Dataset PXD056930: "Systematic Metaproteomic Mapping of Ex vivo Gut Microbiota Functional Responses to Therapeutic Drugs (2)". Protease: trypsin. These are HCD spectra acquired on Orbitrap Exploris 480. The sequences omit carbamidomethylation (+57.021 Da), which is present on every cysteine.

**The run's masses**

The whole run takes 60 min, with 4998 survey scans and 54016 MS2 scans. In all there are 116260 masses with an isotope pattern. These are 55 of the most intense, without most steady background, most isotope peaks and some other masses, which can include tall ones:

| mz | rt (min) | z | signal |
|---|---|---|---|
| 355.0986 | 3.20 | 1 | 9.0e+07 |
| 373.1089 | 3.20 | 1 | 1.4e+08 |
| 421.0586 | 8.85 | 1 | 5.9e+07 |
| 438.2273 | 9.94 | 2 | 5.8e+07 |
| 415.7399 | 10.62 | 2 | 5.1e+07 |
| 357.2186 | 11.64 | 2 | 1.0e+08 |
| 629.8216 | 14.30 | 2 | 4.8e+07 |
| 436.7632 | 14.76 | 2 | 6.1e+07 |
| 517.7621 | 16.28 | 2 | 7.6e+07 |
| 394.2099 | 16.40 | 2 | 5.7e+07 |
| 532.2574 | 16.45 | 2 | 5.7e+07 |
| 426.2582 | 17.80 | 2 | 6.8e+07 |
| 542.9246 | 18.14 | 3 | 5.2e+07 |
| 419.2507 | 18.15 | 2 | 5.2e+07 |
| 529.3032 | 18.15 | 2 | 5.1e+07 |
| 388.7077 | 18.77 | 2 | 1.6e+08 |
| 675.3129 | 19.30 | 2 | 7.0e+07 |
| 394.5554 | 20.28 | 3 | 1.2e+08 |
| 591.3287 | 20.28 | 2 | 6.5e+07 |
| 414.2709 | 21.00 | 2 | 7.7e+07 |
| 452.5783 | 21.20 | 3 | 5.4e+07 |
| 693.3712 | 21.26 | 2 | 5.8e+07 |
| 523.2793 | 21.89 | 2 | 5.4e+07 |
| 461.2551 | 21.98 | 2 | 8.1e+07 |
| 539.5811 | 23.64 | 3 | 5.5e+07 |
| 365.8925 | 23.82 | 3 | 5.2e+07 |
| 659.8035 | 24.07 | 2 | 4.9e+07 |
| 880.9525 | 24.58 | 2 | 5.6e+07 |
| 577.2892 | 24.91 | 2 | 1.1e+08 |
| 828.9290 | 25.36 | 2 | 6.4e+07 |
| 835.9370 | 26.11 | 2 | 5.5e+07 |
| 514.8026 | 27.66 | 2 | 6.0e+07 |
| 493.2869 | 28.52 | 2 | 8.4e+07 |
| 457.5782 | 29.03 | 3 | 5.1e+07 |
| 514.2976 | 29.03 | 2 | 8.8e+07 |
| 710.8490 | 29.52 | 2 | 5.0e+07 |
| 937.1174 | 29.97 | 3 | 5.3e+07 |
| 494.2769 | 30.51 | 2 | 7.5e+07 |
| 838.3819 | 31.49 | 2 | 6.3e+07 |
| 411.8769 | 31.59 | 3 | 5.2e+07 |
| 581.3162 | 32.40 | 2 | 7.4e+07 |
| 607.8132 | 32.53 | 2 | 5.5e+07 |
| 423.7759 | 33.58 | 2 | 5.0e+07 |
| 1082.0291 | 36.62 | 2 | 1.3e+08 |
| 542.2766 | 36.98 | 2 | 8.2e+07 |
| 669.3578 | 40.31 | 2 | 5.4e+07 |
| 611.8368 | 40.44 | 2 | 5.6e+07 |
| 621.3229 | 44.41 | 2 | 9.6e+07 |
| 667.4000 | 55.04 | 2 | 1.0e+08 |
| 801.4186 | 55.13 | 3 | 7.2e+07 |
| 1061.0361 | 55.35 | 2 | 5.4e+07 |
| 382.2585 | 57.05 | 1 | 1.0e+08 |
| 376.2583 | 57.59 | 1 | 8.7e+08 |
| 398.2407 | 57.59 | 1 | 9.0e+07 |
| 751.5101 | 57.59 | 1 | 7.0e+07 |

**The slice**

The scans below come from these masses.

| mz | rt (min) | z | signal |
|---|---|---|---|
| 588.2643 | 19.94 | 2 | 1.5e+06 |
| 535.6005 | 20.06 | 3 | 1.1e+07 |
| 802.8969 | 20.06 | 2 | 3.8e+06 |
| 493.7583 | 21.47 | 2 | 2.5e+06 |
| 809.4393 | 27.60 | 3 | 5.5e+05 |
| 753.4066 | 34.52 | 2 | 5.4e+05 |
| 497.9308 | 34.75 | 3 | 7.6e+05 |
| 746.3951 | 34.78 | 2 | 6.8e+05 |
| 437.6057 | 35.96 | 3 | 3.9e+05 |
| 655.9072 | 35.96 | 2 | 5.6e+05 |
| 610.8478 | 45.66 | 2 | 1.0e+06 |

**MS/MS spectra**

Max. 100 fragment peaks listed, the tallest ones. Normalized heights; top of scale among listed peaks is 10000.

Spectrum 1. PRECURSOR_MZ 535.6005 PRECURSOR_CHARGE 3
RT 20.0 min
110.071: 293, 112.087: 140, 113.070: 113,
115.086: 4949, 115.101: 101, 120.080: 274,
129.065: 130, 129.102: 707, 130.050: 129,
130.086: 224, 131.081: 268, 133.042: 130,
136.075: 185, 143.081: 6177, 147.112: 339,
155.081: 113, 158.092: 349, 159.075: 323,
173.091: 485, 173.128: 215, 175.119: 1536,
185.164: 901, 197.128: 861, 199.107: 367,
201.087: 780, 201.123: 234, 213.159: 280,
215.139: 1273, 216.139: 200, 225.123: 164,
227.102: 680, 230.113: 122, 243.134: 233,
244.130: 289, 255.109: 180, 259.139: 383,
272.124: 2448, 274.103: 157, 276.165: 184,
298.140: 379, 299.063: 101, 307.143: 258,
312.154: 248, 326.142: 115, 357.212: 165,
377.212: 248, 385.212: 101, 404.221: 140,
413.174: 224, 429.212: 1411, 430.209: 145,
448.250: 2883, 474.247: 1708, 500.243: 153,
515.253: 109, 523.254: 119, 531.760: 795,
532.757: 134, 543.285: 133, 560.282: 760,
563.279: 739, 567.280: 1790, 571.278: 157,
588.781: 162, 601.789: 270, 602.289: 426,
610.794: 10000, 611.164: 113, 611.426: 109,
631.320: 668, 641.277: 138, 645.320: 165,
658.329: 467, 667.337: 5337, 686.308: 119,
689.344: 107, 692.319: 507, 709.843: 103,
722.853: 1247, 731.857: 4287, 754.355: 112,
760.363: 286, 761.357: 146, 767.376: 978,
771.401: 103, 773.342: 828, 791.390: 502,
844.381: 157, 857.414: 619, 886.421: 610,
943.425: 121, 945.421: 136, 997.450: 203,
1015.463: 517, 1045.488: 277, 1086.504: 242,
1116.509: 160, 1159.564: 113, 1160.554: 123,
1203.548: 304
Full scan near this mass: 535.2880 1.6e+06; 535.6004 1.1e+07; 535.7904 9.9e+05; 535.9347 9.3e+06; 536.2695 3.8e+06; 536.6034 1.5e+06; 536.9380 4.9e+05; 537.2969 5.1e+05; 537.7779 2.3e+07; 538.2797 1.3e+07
Fragment ions: 112.087 [immonium R-NH3], 115.086 [a2+], 131.081 [int(SA-CO)], 143.081 [b2+], 155.081 [int(AT-H2O)], 158.092 [y1-NH3+], 159.075 [int(SA)], 173.091 [int(AT)], 173.128 [int(IS-CO)], 175.119 [y1+], 201.087 [int(AE)], 201.123 [int(IS)], 215.139 [int(EI-CO)], 225.123 [int(EI-H2O)], 243.134 [int(EI)], 244.130 [a3+], 259.139 [y2-NH3+], 272.124 [b3+], 274.103 [int(SAD)], 276.165 [y2+], 377.212 [y3+], 448.250 [y4+], 474.247 [y8++], 500.243 [int(DRVE)], 531.760 [y9++], 563.279 [y5+], 567.280 [y10++], 601.789 [y11-H2O++], 610.794 [y11++], 658.329 [y12-H2O++], 667.337 [y12++], 692.319 [y6+], 722.853 [y13-H2O++], 731.857 [y13++], 767.376 [y14++], 791.390 [y7+], 1045.488 [y9-NH3+], 1203.548 [y11-NH3+]
Call: AAEISADRVEDATTR
Assignment confidence: secure, 99%

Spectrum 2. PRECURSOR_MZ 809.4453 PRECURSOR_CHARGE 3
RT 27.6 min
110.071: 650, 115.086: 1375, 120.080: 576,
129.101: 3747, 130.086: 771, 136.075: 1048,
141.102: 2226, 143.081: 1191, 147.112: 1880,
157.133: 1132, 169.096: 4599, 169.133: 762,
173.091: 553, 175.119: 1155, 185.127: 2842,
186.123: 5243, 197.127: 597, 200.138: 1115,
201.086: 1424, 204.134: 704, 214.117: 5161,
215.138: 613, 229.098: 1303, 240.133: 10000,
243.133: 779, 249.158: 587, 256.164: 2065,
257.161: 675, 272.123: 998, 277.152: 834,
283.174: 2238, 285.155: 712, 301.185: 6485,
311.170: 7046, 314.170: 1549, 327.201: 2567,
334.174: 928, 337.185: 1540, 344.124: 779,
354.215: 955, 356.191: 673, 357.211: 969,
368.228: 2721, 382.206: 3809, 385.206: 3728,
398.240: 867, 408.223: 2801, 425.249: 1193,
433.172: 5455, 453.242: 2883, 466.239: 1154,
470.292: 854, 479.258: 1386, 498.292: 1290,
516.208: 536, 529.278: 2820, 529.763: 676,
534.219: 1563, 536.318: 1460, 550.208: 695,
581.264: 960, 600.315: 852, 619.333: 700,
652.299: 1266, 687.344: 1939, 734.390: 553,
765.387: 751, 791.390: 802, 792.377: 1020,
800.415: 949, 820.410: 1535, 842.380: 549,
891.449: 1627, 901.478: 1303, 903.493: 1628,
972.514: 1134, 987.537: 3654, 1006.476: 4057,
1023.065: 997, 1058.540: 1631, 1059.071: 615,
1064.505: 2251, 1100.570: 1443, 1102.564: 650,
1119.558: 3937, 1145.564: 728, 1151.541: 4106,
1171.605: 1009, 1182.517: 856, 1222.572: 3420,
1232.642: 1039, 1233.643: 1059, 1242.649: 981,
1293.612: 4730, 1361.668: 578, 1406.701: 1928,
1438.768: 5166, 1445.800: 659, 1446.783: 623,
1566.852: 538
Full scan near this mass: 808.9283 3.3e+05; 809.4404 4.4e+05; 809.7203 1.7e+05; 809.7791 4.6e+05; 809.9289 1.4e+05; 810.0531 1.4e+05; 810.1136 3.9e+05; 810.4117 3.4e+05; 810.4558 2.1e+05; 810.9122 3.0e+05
Fragment ions: 115.086 [a2+], 129.101 [y1-H2O+], 130.086 [y1-NH3+], 143.081 [b2+], 147.112 [y1+], 186.123 [y2-H2O+], 204.134 [y2+], 240.133 [b3+], 283.174 [y3-H2O+], 301.185 [y3+], 311.170 [b4+], 337.185 [int(APAP)], 354.215 [a5+], 357.211 [int(AATI)], 368.228 [int(PAAK)], 382.206 [b5+], 408.223 [int(PAAAP)], 425.249 [a6+], 453.242 [b6+], 479.258 [int(PAAAPA)], 529.278 [y5+], 536.318 [int(PAPAAK)], 600.315 [y6+], 687.344 [y7+], 901.478 [y9+], 903.493 [y20++], 972.514 [y10+], 987.537 [y22++], 1023.065 [y23++], 1100.570 [y12+], 1171.605 [y13+], 1242.649 [y14+], 1438.768 [y16+], 1566.852 [y17+]
Call: AAPAAAPAPAAKPVAAGAATISAPMPGK
Assignment confidence: secure, 99%
Probable second peptide in the scan: NVIAASGNQLADQYR/2 at m/z 810.41, with 175.119 [y1+], 214.117 [b2+], 327.201 [b3+], 398.240 [b4+], 466.239 [y3+], 581.264 [y4+], 652.299 [y5+], 765.387 [y6+], 1064.505 [y9+], 1151.541 [y10+], 1222.572 [y11+], 1293.612 [y12+], 1406.701 [y13+]

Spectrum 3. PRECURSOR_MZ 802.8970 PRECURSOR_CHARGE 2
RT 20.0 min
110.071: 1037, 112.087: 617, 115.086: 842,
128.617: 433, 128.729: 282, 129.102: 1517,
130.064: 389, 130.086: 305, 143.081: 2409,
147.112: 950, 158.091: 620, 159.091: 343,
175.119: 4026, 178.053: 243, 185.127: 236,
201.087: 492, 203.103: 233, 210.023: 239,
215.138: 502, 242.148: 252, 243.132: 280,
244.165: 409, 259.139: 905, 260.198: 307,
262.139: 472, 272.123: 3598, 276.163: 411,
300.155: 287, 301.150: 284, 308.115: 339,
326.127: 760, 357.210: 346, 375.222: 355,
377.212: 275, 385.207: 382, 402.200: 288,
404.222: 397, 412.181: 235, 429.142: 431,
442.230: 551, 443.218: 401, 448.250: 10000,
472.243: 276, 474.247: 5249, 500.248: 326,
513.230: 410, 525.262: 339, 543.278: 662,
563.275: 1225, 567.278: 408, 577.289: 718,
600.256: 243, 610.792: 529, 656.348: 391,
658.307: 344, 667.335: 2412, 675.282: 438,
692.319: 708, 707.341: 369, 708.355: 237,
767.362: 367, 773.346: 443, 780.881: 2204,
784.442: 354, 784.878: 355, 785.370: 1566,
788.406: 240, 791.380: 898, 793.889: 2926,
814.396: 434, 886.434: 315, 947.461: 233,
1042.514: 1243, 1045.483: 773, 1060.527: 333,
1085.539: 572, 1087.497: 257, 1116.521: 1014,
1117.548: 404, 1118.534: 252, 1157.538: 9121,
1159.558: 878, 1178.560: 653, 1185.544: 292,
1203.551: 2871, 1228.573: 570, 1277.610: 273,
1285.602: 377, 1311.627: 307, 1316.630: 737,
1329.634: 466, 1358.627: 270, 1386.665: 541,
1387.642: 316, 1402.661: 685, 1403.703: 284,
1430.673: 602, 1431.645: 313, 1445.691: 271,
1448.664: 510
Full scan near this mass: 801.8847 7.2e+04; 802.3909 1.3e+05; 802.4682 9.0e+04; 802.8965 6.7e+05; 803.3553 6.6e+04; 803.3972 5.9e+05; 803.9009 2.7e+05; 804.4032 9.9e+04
Same neutral mass as scan 1, at another charge and at about the same time. Shared peaks include that scan's y4+, y5+, y6+, y7+, y8++, y10++, y11++ and y12++.
Fragment ions: 112.087 [immonium R-NH3], 115.086 [a2+], 143.081 [b2+], 158.091 [y1-NH3+], 175.119 [y1+], 201.087 [int(AE)], 203.103 [int(TT)], 215.138 [int(EI-CO)], 243.132 [int(EI)], 259.139 [y2-NH3+], 272.123 [b3+], 276.163 [y2+], 357.210 [a4+], 377.212 [y3+], 385.207 [b4+], 448.250 [y4+], 472.243 [b5+], 474.247 [y8++], 500.248 [int(DRVE)], 525.262 [b6-H2O+], 543.278 [b6+], 563.275 [y5+], 567.278 [y10++], 610.792 [y11++], 658.307 [b7+], 667.335 [y12++], 675.282 [y6-NH3+], 692.319 [y6+], 791.380 [y7+], 793.889 [precursor-H2O++], 814.396 [b8+], 1042.514 [b10+], 1045.483 [y9-NH3+], 1116.521 [y10-NH3+], 1157.538 [b11+], 1203.551 [y11-NH3+], 1228.573 [b12+], 1311.627 [b13-H2O+], 1316.630 [y12-NH3+], 1329.634 [b13+], 1430.673 [b14+], 1445.691 [y13-NH3+]
Call: AAEISADRVEDATTR
Assignment confidence: secure, 99%

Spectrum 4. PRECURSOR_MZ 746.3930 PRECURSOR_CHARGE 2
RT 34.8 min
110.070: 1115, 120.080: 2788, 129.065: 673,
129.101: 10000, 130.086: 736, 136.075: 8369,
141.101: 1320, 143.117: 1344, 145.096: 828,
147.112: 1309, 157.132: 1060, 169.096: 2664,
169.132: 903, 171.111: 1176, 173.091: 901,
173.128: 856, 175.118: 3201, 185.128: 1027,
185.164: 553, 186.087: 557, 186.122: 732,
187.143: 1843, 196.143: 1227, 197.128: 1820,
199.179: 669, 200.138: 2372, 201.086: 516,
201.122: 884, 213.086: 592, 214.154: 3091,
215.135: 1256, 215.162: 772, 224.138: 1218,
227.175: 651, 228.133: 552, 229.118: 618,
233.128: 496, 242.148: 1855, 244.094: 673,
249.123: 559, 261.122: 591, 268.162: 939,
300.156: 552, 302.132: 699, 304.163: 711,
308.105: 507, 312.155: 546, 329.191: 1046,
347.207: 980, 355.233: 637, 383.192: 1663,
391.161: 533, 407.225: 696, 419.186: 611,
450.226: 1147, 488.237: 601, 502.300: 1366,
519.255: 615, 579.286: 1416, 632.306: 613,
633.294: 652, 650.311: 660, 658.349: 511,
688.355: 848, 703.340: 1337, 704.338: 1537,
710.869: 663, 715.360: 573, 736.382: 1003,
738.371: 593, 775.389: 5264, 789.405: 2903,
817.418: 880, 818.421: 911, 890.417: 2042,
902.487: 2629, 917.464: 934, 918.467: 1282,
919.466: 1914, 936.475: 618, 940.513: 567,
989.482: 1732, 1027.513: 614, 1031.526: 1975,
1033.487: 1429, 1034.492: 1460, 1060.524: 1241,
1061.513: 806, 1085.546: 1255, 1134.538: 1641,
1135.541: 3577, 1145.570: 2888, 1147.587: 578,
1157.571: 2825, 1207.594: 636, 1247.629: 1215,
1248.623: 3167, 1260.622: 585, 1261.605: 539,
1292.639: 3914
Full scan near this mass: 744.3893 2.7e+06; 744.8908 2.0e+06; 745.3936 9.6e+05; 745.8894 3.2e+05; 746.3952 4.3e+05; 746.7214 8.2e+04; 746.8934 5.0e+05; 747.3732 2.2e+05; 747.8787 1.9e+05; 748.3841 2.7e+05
Fragment ions: 120.080 [immonium F], 175.118 [y1+], 200.138 [b2+], 300.156 [int(ADL)], 329.191 [b3-H2O+], 347.207 [b3+], 391.161 [int(FNE)], 519.255 [int(KFNE)], 688.355 [y6+], 710.869 [y12++], 789.405 [y7+], 902.487 [y8+], 1031.526 [y9+], 1085.546 [b10-H2O+], 1145.570 [y10+], 1292.639 [y11+]
Call: AKFNELTADLVDR
Assignment confidence: secure, 99%

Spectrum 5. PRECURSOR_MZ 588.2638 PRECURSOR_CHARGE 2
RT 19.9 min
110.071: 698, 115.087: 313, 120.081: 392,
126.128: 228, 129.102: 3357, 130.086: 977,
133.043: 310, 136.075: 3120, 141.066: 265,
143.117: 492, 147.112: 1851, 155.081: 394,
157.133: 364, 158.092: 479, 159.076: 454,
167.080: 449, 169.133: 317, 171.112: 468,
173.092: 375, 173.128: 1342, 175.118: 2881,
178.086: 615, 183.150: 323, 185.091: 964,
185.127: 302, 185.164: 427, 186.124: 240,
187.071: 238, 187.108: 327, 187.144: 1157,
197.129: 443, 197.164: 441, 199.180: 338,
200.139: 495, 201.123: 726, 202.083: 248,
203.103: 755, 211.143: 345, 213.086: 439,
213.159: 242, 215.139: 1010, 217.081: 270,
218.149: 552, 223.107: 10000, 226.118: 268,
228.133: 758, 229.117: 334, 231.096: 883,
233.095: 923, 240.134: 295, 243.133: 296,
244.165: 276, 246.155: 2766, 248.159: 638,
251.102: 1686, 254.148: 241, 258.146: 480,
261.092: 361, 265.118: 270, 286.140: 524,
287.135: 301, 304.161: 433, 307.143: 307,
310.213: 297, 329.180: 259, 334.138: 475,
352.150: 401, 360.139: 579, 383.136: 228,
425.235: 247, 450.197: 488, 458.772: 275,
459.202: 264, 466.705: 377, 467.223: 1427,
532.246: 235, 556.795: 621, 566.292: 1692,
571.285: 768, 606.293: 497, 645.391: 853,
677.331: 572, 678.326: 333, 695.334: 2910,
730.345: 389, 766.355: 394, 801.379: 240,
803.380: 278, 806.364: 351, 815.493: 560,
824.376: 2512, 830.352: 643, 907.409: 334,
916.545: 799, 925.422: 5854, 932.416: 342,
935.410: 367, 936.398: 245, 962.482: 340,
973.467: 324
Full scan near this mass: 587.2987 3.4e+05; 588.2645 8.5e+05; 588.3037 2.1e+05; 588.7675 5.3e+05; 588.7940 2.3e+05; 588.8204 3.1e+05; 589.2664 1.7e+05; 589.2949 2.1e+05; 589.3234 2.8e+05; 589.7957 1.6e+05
Fragment ions: 136.075 [immonium Y], 158.092 [y1-NH3+], 175.118 [y1+], 201.123 [int(EV-CO)], 203.103 [int(TE-CO)], 213.086 [int(TE-H2O)], 223.107 [a2+], 229.117 [int(EV)], 231.096 [int(TE)], 251.102 [b2+], 265.118 [int(YT)], 287.135 [y2-NH3+], 304.161 [y2+], 334.138 [b3-H2O+], 352.150 [b3+], 360.139 [int(TEE)], 450.197 [y3-NH3+], 467.223 [y3+], 566.292 [y4+], 695.334 [y5+], 806.364 [y6-H2O+], 824.376 [y6+], 907.409 [y7-H2O+], 925.422 [y7+]
Call: SYTEEVYER
Assignment confidence: secure, 99%

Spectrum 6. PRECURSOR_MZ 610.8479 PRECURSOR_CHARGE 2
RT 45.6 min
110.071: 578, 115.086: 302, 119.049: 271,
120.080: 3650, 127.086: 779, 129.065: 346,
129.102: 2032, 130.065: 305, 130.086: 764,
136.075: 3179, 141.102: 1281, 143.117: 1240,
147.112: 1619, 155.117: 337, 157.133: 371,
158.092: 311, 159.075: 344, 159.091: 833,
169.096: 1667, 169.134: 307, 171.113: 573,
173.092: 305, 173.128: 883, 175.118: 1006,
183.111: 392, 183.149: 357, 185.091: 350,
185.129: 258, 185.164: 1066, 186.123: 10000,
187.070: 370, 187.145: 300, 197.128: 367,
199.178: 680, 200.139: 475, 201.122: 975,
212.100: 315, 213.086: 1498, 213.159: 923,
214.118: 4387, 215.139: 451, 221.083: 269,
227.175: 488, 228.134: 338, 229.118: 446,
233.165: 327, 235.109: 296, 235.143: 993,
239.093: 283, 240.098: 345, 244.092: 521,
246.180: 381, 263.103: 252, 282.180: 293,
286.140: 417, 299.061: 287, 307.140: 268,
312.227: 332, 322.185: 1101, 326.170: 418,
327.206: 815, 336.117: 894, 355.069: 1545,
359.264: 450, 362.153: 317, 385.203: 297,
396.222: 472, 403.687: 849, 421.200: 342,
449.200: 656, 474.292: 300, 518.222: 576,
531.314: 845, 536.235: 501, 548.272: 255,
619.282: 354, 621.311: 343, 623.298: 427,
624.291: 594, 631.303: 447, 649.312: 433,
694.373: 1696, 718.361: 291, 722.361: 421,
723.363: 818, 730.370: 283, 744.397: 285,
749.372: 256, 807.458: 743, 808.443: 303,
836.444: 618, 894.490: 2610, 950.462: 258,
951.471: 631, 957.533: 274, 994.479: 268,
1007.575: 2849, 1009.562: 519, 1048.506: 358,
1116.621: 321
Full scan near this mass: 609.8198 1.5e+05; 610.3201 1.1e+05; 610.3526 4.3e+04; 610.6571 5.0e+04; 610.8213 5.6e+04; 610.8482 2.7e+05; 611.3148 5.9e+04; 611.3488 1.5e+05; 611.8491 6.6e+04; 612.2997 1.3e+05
Fragment ions: 129.102 [y1-H2O+], 130.086 [y1-NH3+], 136.075 [immonium Y], 147.112 [y1+], 186.123 [a2+], 214.118 [b2+], 246.180 [y2+], 286.140 [int(GDL)], 327.206 [b3+], 336.117 [int(YGD)], 359.264 [y3+], 396.222 [b4-H2O+], 449.200 [int(IYGD)], 474.292 [y4+], 531.314 [y5+], 694.373 [y6+], 730.370 [b7-NH3+], 807.458 [y7+], 894.490 [y8+], 1007.575 [y9+]
Call: NVLSIYGDLVK
Assignment confidence: secure, 99%

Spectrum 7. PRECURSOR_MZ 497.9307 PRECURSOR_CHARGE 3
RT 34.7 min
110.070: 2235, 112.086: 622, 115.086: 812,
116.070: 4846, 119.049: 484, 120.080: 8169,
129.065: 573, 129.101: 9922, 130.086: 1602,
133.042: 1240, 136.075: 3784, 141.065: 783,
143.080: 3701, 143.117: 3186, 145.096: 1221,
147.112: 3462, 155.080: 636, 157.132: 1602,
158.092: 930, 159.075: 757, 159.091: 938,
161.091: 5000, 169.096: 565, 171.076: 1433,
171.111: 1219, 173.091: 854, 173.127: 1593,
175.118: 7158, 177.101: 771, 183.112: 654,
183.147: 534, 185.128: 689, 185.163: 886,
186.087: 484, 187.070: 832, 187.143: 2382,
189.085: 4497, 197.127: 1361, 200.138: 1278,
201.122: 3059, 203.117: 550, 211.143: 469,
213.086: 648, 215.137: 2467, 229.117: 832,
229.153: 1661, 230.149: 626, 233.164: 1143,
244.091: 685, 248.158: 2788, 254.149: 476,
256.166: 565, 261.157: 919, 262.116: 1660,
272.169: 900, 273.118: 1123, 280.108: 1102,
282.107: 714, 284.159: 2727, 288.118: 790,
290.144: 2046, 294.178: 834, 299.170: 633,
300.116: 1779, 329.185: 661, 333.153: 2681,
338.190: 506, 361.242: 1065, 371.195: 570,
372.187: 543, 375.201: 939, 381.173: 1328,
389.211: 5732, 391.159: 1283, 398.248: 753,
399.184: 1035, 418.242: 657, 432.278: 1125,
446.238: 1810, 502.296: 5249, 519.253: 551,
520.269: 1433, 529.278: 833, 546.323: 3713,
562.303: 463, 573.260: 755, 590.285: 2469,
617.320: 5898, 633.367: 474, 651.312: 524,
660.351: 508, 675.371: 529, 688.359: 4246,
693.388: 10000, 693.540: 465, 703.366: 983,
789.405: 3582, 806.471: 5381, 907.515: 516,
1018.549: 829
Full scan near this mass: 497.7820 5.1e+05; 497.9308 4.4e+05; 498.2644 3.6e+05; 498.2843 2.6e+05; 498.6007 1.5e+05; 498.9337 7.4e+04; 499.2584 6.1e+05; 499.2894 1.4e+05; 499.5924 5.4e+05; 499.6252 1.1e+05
The same neutral mass as scan 4, in a different charge state and at about the same time. The peaks in common include scan 4's b2+, y1+, y6+ and y7+.
Fragment ions: 112.086 [immonium R-NH3], 120.080 [immonium F], 158.092 [y1-NH3+], 175.118 [y1+], 183.112 [b2-NH3+], 200.138 [b2+], 273.118 [y2-NH3+], 288.118 [int(TAD)], 290.144 [y2+], 372.187 [y3-NH3+], 389.211 [y3+], 391.159 [int(FNE)], 502.296 [y4+], 519.253 [int(KFNE)], 573.260 [b5-NH3+], 590.285 [b5+], 617.320 [y5+], 688.359 [y6+], 703.366 [b6+], 789.405 [y7+]
Call: AKFNELTADLVDR
Assignment confidence: secure, 99%
Probable second peptide in the scan: STLFNALTK/2 at m/z 497.78, with 147.112 [y1+], 189.085 [b2+], 248.158 [y2+], 361.242 [y3+], 432.278 [y4+], 546.323 [y5+], 693.388 [y6+], 806.471 [y7+], 907.515 [y8+]

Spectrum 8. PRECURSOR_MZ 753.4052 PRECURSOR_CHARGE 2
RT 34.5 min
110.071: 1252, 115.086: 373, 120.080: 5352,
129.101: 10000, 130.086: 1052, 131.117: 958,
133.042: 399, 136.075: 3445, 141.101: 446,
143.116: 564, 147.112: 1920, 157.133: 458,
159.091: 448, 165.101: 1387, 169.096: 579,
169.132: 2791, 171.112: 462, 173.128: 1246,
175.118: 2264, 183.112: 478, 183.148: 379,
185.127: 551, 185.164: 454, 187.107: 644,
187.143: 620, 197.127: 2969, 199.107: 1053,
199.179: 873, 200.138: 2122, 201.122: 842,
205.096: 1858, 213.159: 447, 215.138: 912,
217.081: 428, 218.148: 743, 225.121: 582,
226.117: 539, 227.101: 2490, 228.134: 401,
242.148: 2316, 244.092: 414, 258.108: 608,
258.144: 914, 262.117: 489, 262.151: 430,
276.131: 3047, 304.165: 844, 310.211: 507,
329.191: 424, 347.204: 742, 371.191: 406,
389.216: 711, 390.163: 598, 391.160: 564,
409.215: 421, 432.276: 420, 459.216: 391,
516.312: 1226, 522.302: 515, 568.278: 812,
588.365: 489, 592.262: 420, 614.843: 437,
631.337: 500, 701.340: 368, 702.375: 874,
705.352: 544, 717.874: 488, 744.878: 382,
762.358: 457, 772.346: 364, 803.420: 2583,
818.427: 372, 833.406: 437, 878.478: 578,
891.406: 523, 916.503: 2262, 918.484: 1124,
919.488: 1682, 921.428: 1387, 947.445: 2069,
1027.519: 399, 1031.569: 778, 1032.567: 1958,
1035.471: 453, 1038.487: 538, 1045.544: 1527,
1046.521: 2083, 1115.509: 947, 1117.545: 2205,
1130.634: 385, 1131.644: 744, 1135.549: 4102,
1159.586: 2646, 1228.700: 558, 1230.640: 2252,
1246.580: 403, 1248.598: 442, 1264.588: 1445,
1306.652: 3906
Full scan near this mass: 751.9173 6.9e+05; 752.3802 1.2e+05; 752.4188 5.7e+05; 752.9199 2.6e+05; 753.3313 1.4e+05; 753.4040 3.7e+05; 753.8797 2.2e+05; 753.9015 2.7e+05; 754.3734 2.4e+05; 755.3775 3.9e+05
Fragment ions: nothing assigned
Call: unidentified

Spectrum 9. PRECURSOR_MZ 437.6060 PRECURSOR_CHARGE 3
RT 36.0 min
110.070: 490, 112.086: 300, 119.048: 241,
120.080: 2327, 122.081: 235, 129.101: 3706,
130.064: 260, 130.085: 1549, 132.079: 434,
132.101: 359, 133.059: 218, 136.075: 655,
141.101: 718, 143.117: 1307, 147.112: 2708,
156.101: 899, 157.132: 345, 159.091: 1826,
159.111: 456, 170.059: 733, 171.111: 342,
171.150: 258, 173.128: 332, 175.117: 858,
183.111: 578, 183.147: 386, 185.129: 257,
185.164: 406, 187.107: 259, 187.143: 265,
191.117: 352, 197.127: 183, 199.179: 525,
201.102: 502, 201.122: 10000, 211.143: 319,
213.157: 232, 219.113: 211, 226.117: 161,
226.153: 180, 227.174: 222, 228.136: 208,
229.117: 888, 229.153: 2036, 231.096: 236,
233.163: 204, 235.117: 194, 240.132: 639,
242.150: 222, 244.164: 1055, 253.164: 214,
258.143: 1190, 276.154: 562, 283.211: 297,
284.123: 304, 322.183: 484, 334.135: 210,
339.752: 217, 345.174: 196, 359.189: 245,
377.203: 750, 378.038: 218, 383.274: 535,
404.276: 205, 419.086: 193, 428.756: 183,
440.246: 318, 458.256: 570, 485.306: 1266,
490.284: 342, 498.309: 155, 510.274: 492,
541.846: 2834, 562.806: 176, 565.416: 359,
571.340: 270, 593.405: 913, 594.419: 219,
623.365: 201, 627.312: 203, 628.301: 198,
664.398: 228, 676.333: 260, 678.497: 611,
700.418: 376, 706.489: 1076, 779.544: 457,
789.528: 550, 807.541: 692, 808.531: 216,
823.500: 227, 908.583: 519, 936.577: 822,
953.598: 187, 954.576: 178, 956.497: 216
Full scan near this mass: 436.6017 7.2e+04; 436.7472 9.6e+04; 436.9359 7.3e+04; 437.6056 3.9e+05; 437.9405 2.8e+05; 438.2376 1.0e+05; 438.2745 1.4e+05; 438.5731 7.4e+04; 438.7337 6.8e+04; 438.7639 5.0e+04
Fragment ions: 112.086 [immonium R-NH3], 129.101 [y1-H2O+], 130.085 [y1-NH3+], 147.112 [y1+], 201.122 [a2+], 229.117 [b2+], 258.143 [y2-H2O+], 276.154 [y2+], 359.189 [y3-H2O+], 377.203 [y3+], 383.274 [int(LLR)], 485.306 [y8++], 490.284 [y4+], 541.846 [y9++], 700.418 [y6+]
Call: DILLRPIITEK
Assignment confidence: secure, 99%

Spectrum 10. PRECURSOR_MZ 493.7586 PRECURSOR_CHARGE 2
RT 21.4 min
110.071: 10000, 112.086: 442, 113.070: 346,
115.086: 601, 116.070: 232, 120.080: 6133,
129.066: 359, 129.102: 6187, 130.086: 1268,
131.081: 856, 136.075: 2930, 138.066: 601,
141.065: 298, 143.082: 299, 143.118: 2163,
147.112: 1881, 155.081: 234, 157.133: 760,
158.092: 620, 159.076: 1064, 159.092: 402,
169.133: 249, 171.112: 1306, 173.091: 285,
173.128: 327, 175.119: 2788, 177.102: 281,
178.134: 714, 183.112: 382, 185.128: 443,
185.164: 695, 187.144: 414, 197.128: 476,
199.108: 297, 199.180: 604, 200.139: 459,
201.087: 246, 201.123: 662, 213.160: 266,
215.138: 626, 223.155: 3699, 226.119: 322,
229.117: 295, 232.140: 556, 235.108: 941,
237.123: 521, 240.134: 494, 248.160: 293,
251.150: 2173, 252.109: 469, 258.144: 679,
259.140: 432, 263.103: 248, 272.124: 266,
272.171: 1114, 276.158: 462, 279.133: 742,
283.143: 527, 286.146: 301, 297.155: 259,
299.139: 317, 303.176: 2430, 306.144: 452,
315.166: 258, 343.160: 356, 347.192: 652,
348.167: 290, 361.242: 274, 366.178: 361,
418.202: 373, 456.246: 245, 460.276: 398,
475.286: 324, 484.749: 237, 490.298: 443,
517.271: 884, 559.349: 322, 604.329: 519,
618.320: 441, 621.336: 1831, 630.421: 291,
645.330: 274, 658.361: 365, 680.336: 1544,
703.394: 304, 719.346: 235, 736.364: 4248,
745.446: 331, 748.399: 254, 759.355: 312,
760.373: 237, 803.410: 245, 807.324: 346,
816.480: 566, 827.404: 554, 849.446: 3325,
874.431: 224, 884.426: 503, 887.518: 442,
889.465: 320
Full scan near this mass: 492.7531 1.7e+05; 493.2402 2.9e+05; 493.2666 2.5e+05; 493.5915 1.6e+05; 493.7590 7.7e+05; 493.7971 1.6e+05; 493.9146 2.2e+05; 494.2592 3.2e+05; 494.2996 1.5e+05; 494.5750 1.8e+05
Fragment ions: 110.071 [immonium H], 112.086 [immonium R-NH3], 158.092 [y1-NH3+], 175.119 [y1+], 223.155 [a2+], 251.150 [b2+], 259.140 [y2-NH3+], 348.167 [b3-H2O+], 366.178 [b3+], 484.749 [precursor-H2O++], 490.298 [y4+], 621.336 [y5+], 719.346 [y6-NH3+], 736.364 [y6+], 849.446 [y7+]
Call: HLDMTLTR
Assignment confidence: secure, 99%

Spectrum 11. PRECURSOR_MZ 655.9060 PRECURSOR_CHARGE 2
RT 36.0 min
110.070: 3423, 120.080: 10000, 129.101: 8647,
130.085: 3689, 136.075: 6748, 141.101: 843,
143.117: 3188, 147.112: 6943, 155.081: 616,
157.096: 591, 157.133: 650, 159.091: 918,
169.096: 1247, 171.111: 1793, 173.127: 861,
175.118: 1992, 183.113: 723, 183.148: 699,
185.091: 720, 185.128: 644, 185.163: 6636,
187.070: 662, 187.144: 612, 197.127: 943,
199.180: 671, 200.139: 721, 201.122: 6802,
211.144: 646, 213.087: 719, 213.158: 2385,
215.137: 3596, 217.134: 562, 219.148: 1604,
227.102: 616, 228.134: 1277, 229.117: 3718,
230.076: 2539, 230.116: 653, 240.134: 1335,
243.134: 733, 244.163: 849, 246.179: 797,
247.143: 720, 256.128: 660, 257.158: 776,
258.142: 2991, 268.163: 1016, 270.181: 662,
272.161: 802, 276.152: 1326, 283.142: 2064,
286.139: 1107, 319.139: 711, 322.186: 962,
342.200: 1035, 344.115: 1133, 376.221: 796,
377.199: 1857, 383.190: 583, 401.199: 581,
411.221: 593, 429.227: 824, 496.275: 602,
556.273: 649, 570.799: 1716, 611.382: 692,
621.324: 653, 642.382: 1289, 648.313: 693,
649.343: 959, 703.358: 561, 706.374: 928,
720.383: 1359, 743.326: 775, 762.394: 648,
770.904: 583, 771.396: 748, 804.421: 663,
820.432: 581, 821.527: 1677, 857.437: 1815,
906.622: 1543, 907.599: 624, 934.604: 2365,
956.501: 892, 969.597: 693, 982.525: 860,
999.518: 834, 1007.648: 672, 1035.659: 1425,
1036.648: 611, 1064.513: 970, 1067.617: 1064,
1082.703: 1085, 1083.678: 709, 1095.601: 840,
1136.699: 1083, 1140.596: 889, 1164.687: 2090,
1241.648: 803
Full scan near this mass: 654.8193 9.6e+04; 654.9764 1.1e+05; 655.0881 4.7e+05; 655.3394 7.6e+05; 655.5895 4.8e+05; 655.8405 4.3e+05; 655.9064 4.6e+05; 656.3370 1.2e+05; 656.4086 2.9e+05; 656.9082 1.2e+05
The same neutral mass as scan 9, in a different charge state and at about the same time. The peaks in common include that scan's b2+, y1+, y2+ and y3+.
Fragment ions: 129.101 [y1-H2O+], 130.085 [y1-NH3+], 147.112 [y1+], 201.122 [a2+], 229.117 [b2+], 258.142 [y2-H2O+], 276.152 [y2+], 342.200 [b3+], 377.199 [y3+], 611.382 [b5+], 821.527 [b7+], 934.604 [b8+], 969.597 [y8+], 1007.648 [a9+], 1035.659 [b9+], 1082.703 [y9+], 1136.699 [a10+], 1164.687 [b10+]
Call: DILLRPIITEK
Assignment confidence: secure, 99%

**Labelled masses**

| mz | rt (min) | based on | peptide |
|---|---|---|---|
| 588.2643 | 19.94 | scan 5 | SYTEEVYER |
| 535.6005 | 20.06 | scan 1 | AAEISADRVEDATTR |
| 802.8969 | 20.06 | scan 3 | AAEISADRVEDATTR |
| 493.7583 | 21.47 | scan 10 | HLDMTLTR |
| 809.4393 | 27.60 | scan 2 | AAPAAAPAPAAKPVAAGAATISAPMPGK |
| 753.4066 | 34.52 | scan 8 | unknown |
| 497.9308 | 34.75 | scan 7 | AKFNELTADLVDR |
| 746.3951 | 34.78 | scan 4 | AKFNELTADLVDR |
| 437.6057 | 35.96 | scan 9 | DILLRPIITEK |
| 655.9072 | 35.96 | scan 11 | DILLRPIITEK |
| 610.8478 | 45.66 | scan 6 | NVLSIYGDLVK |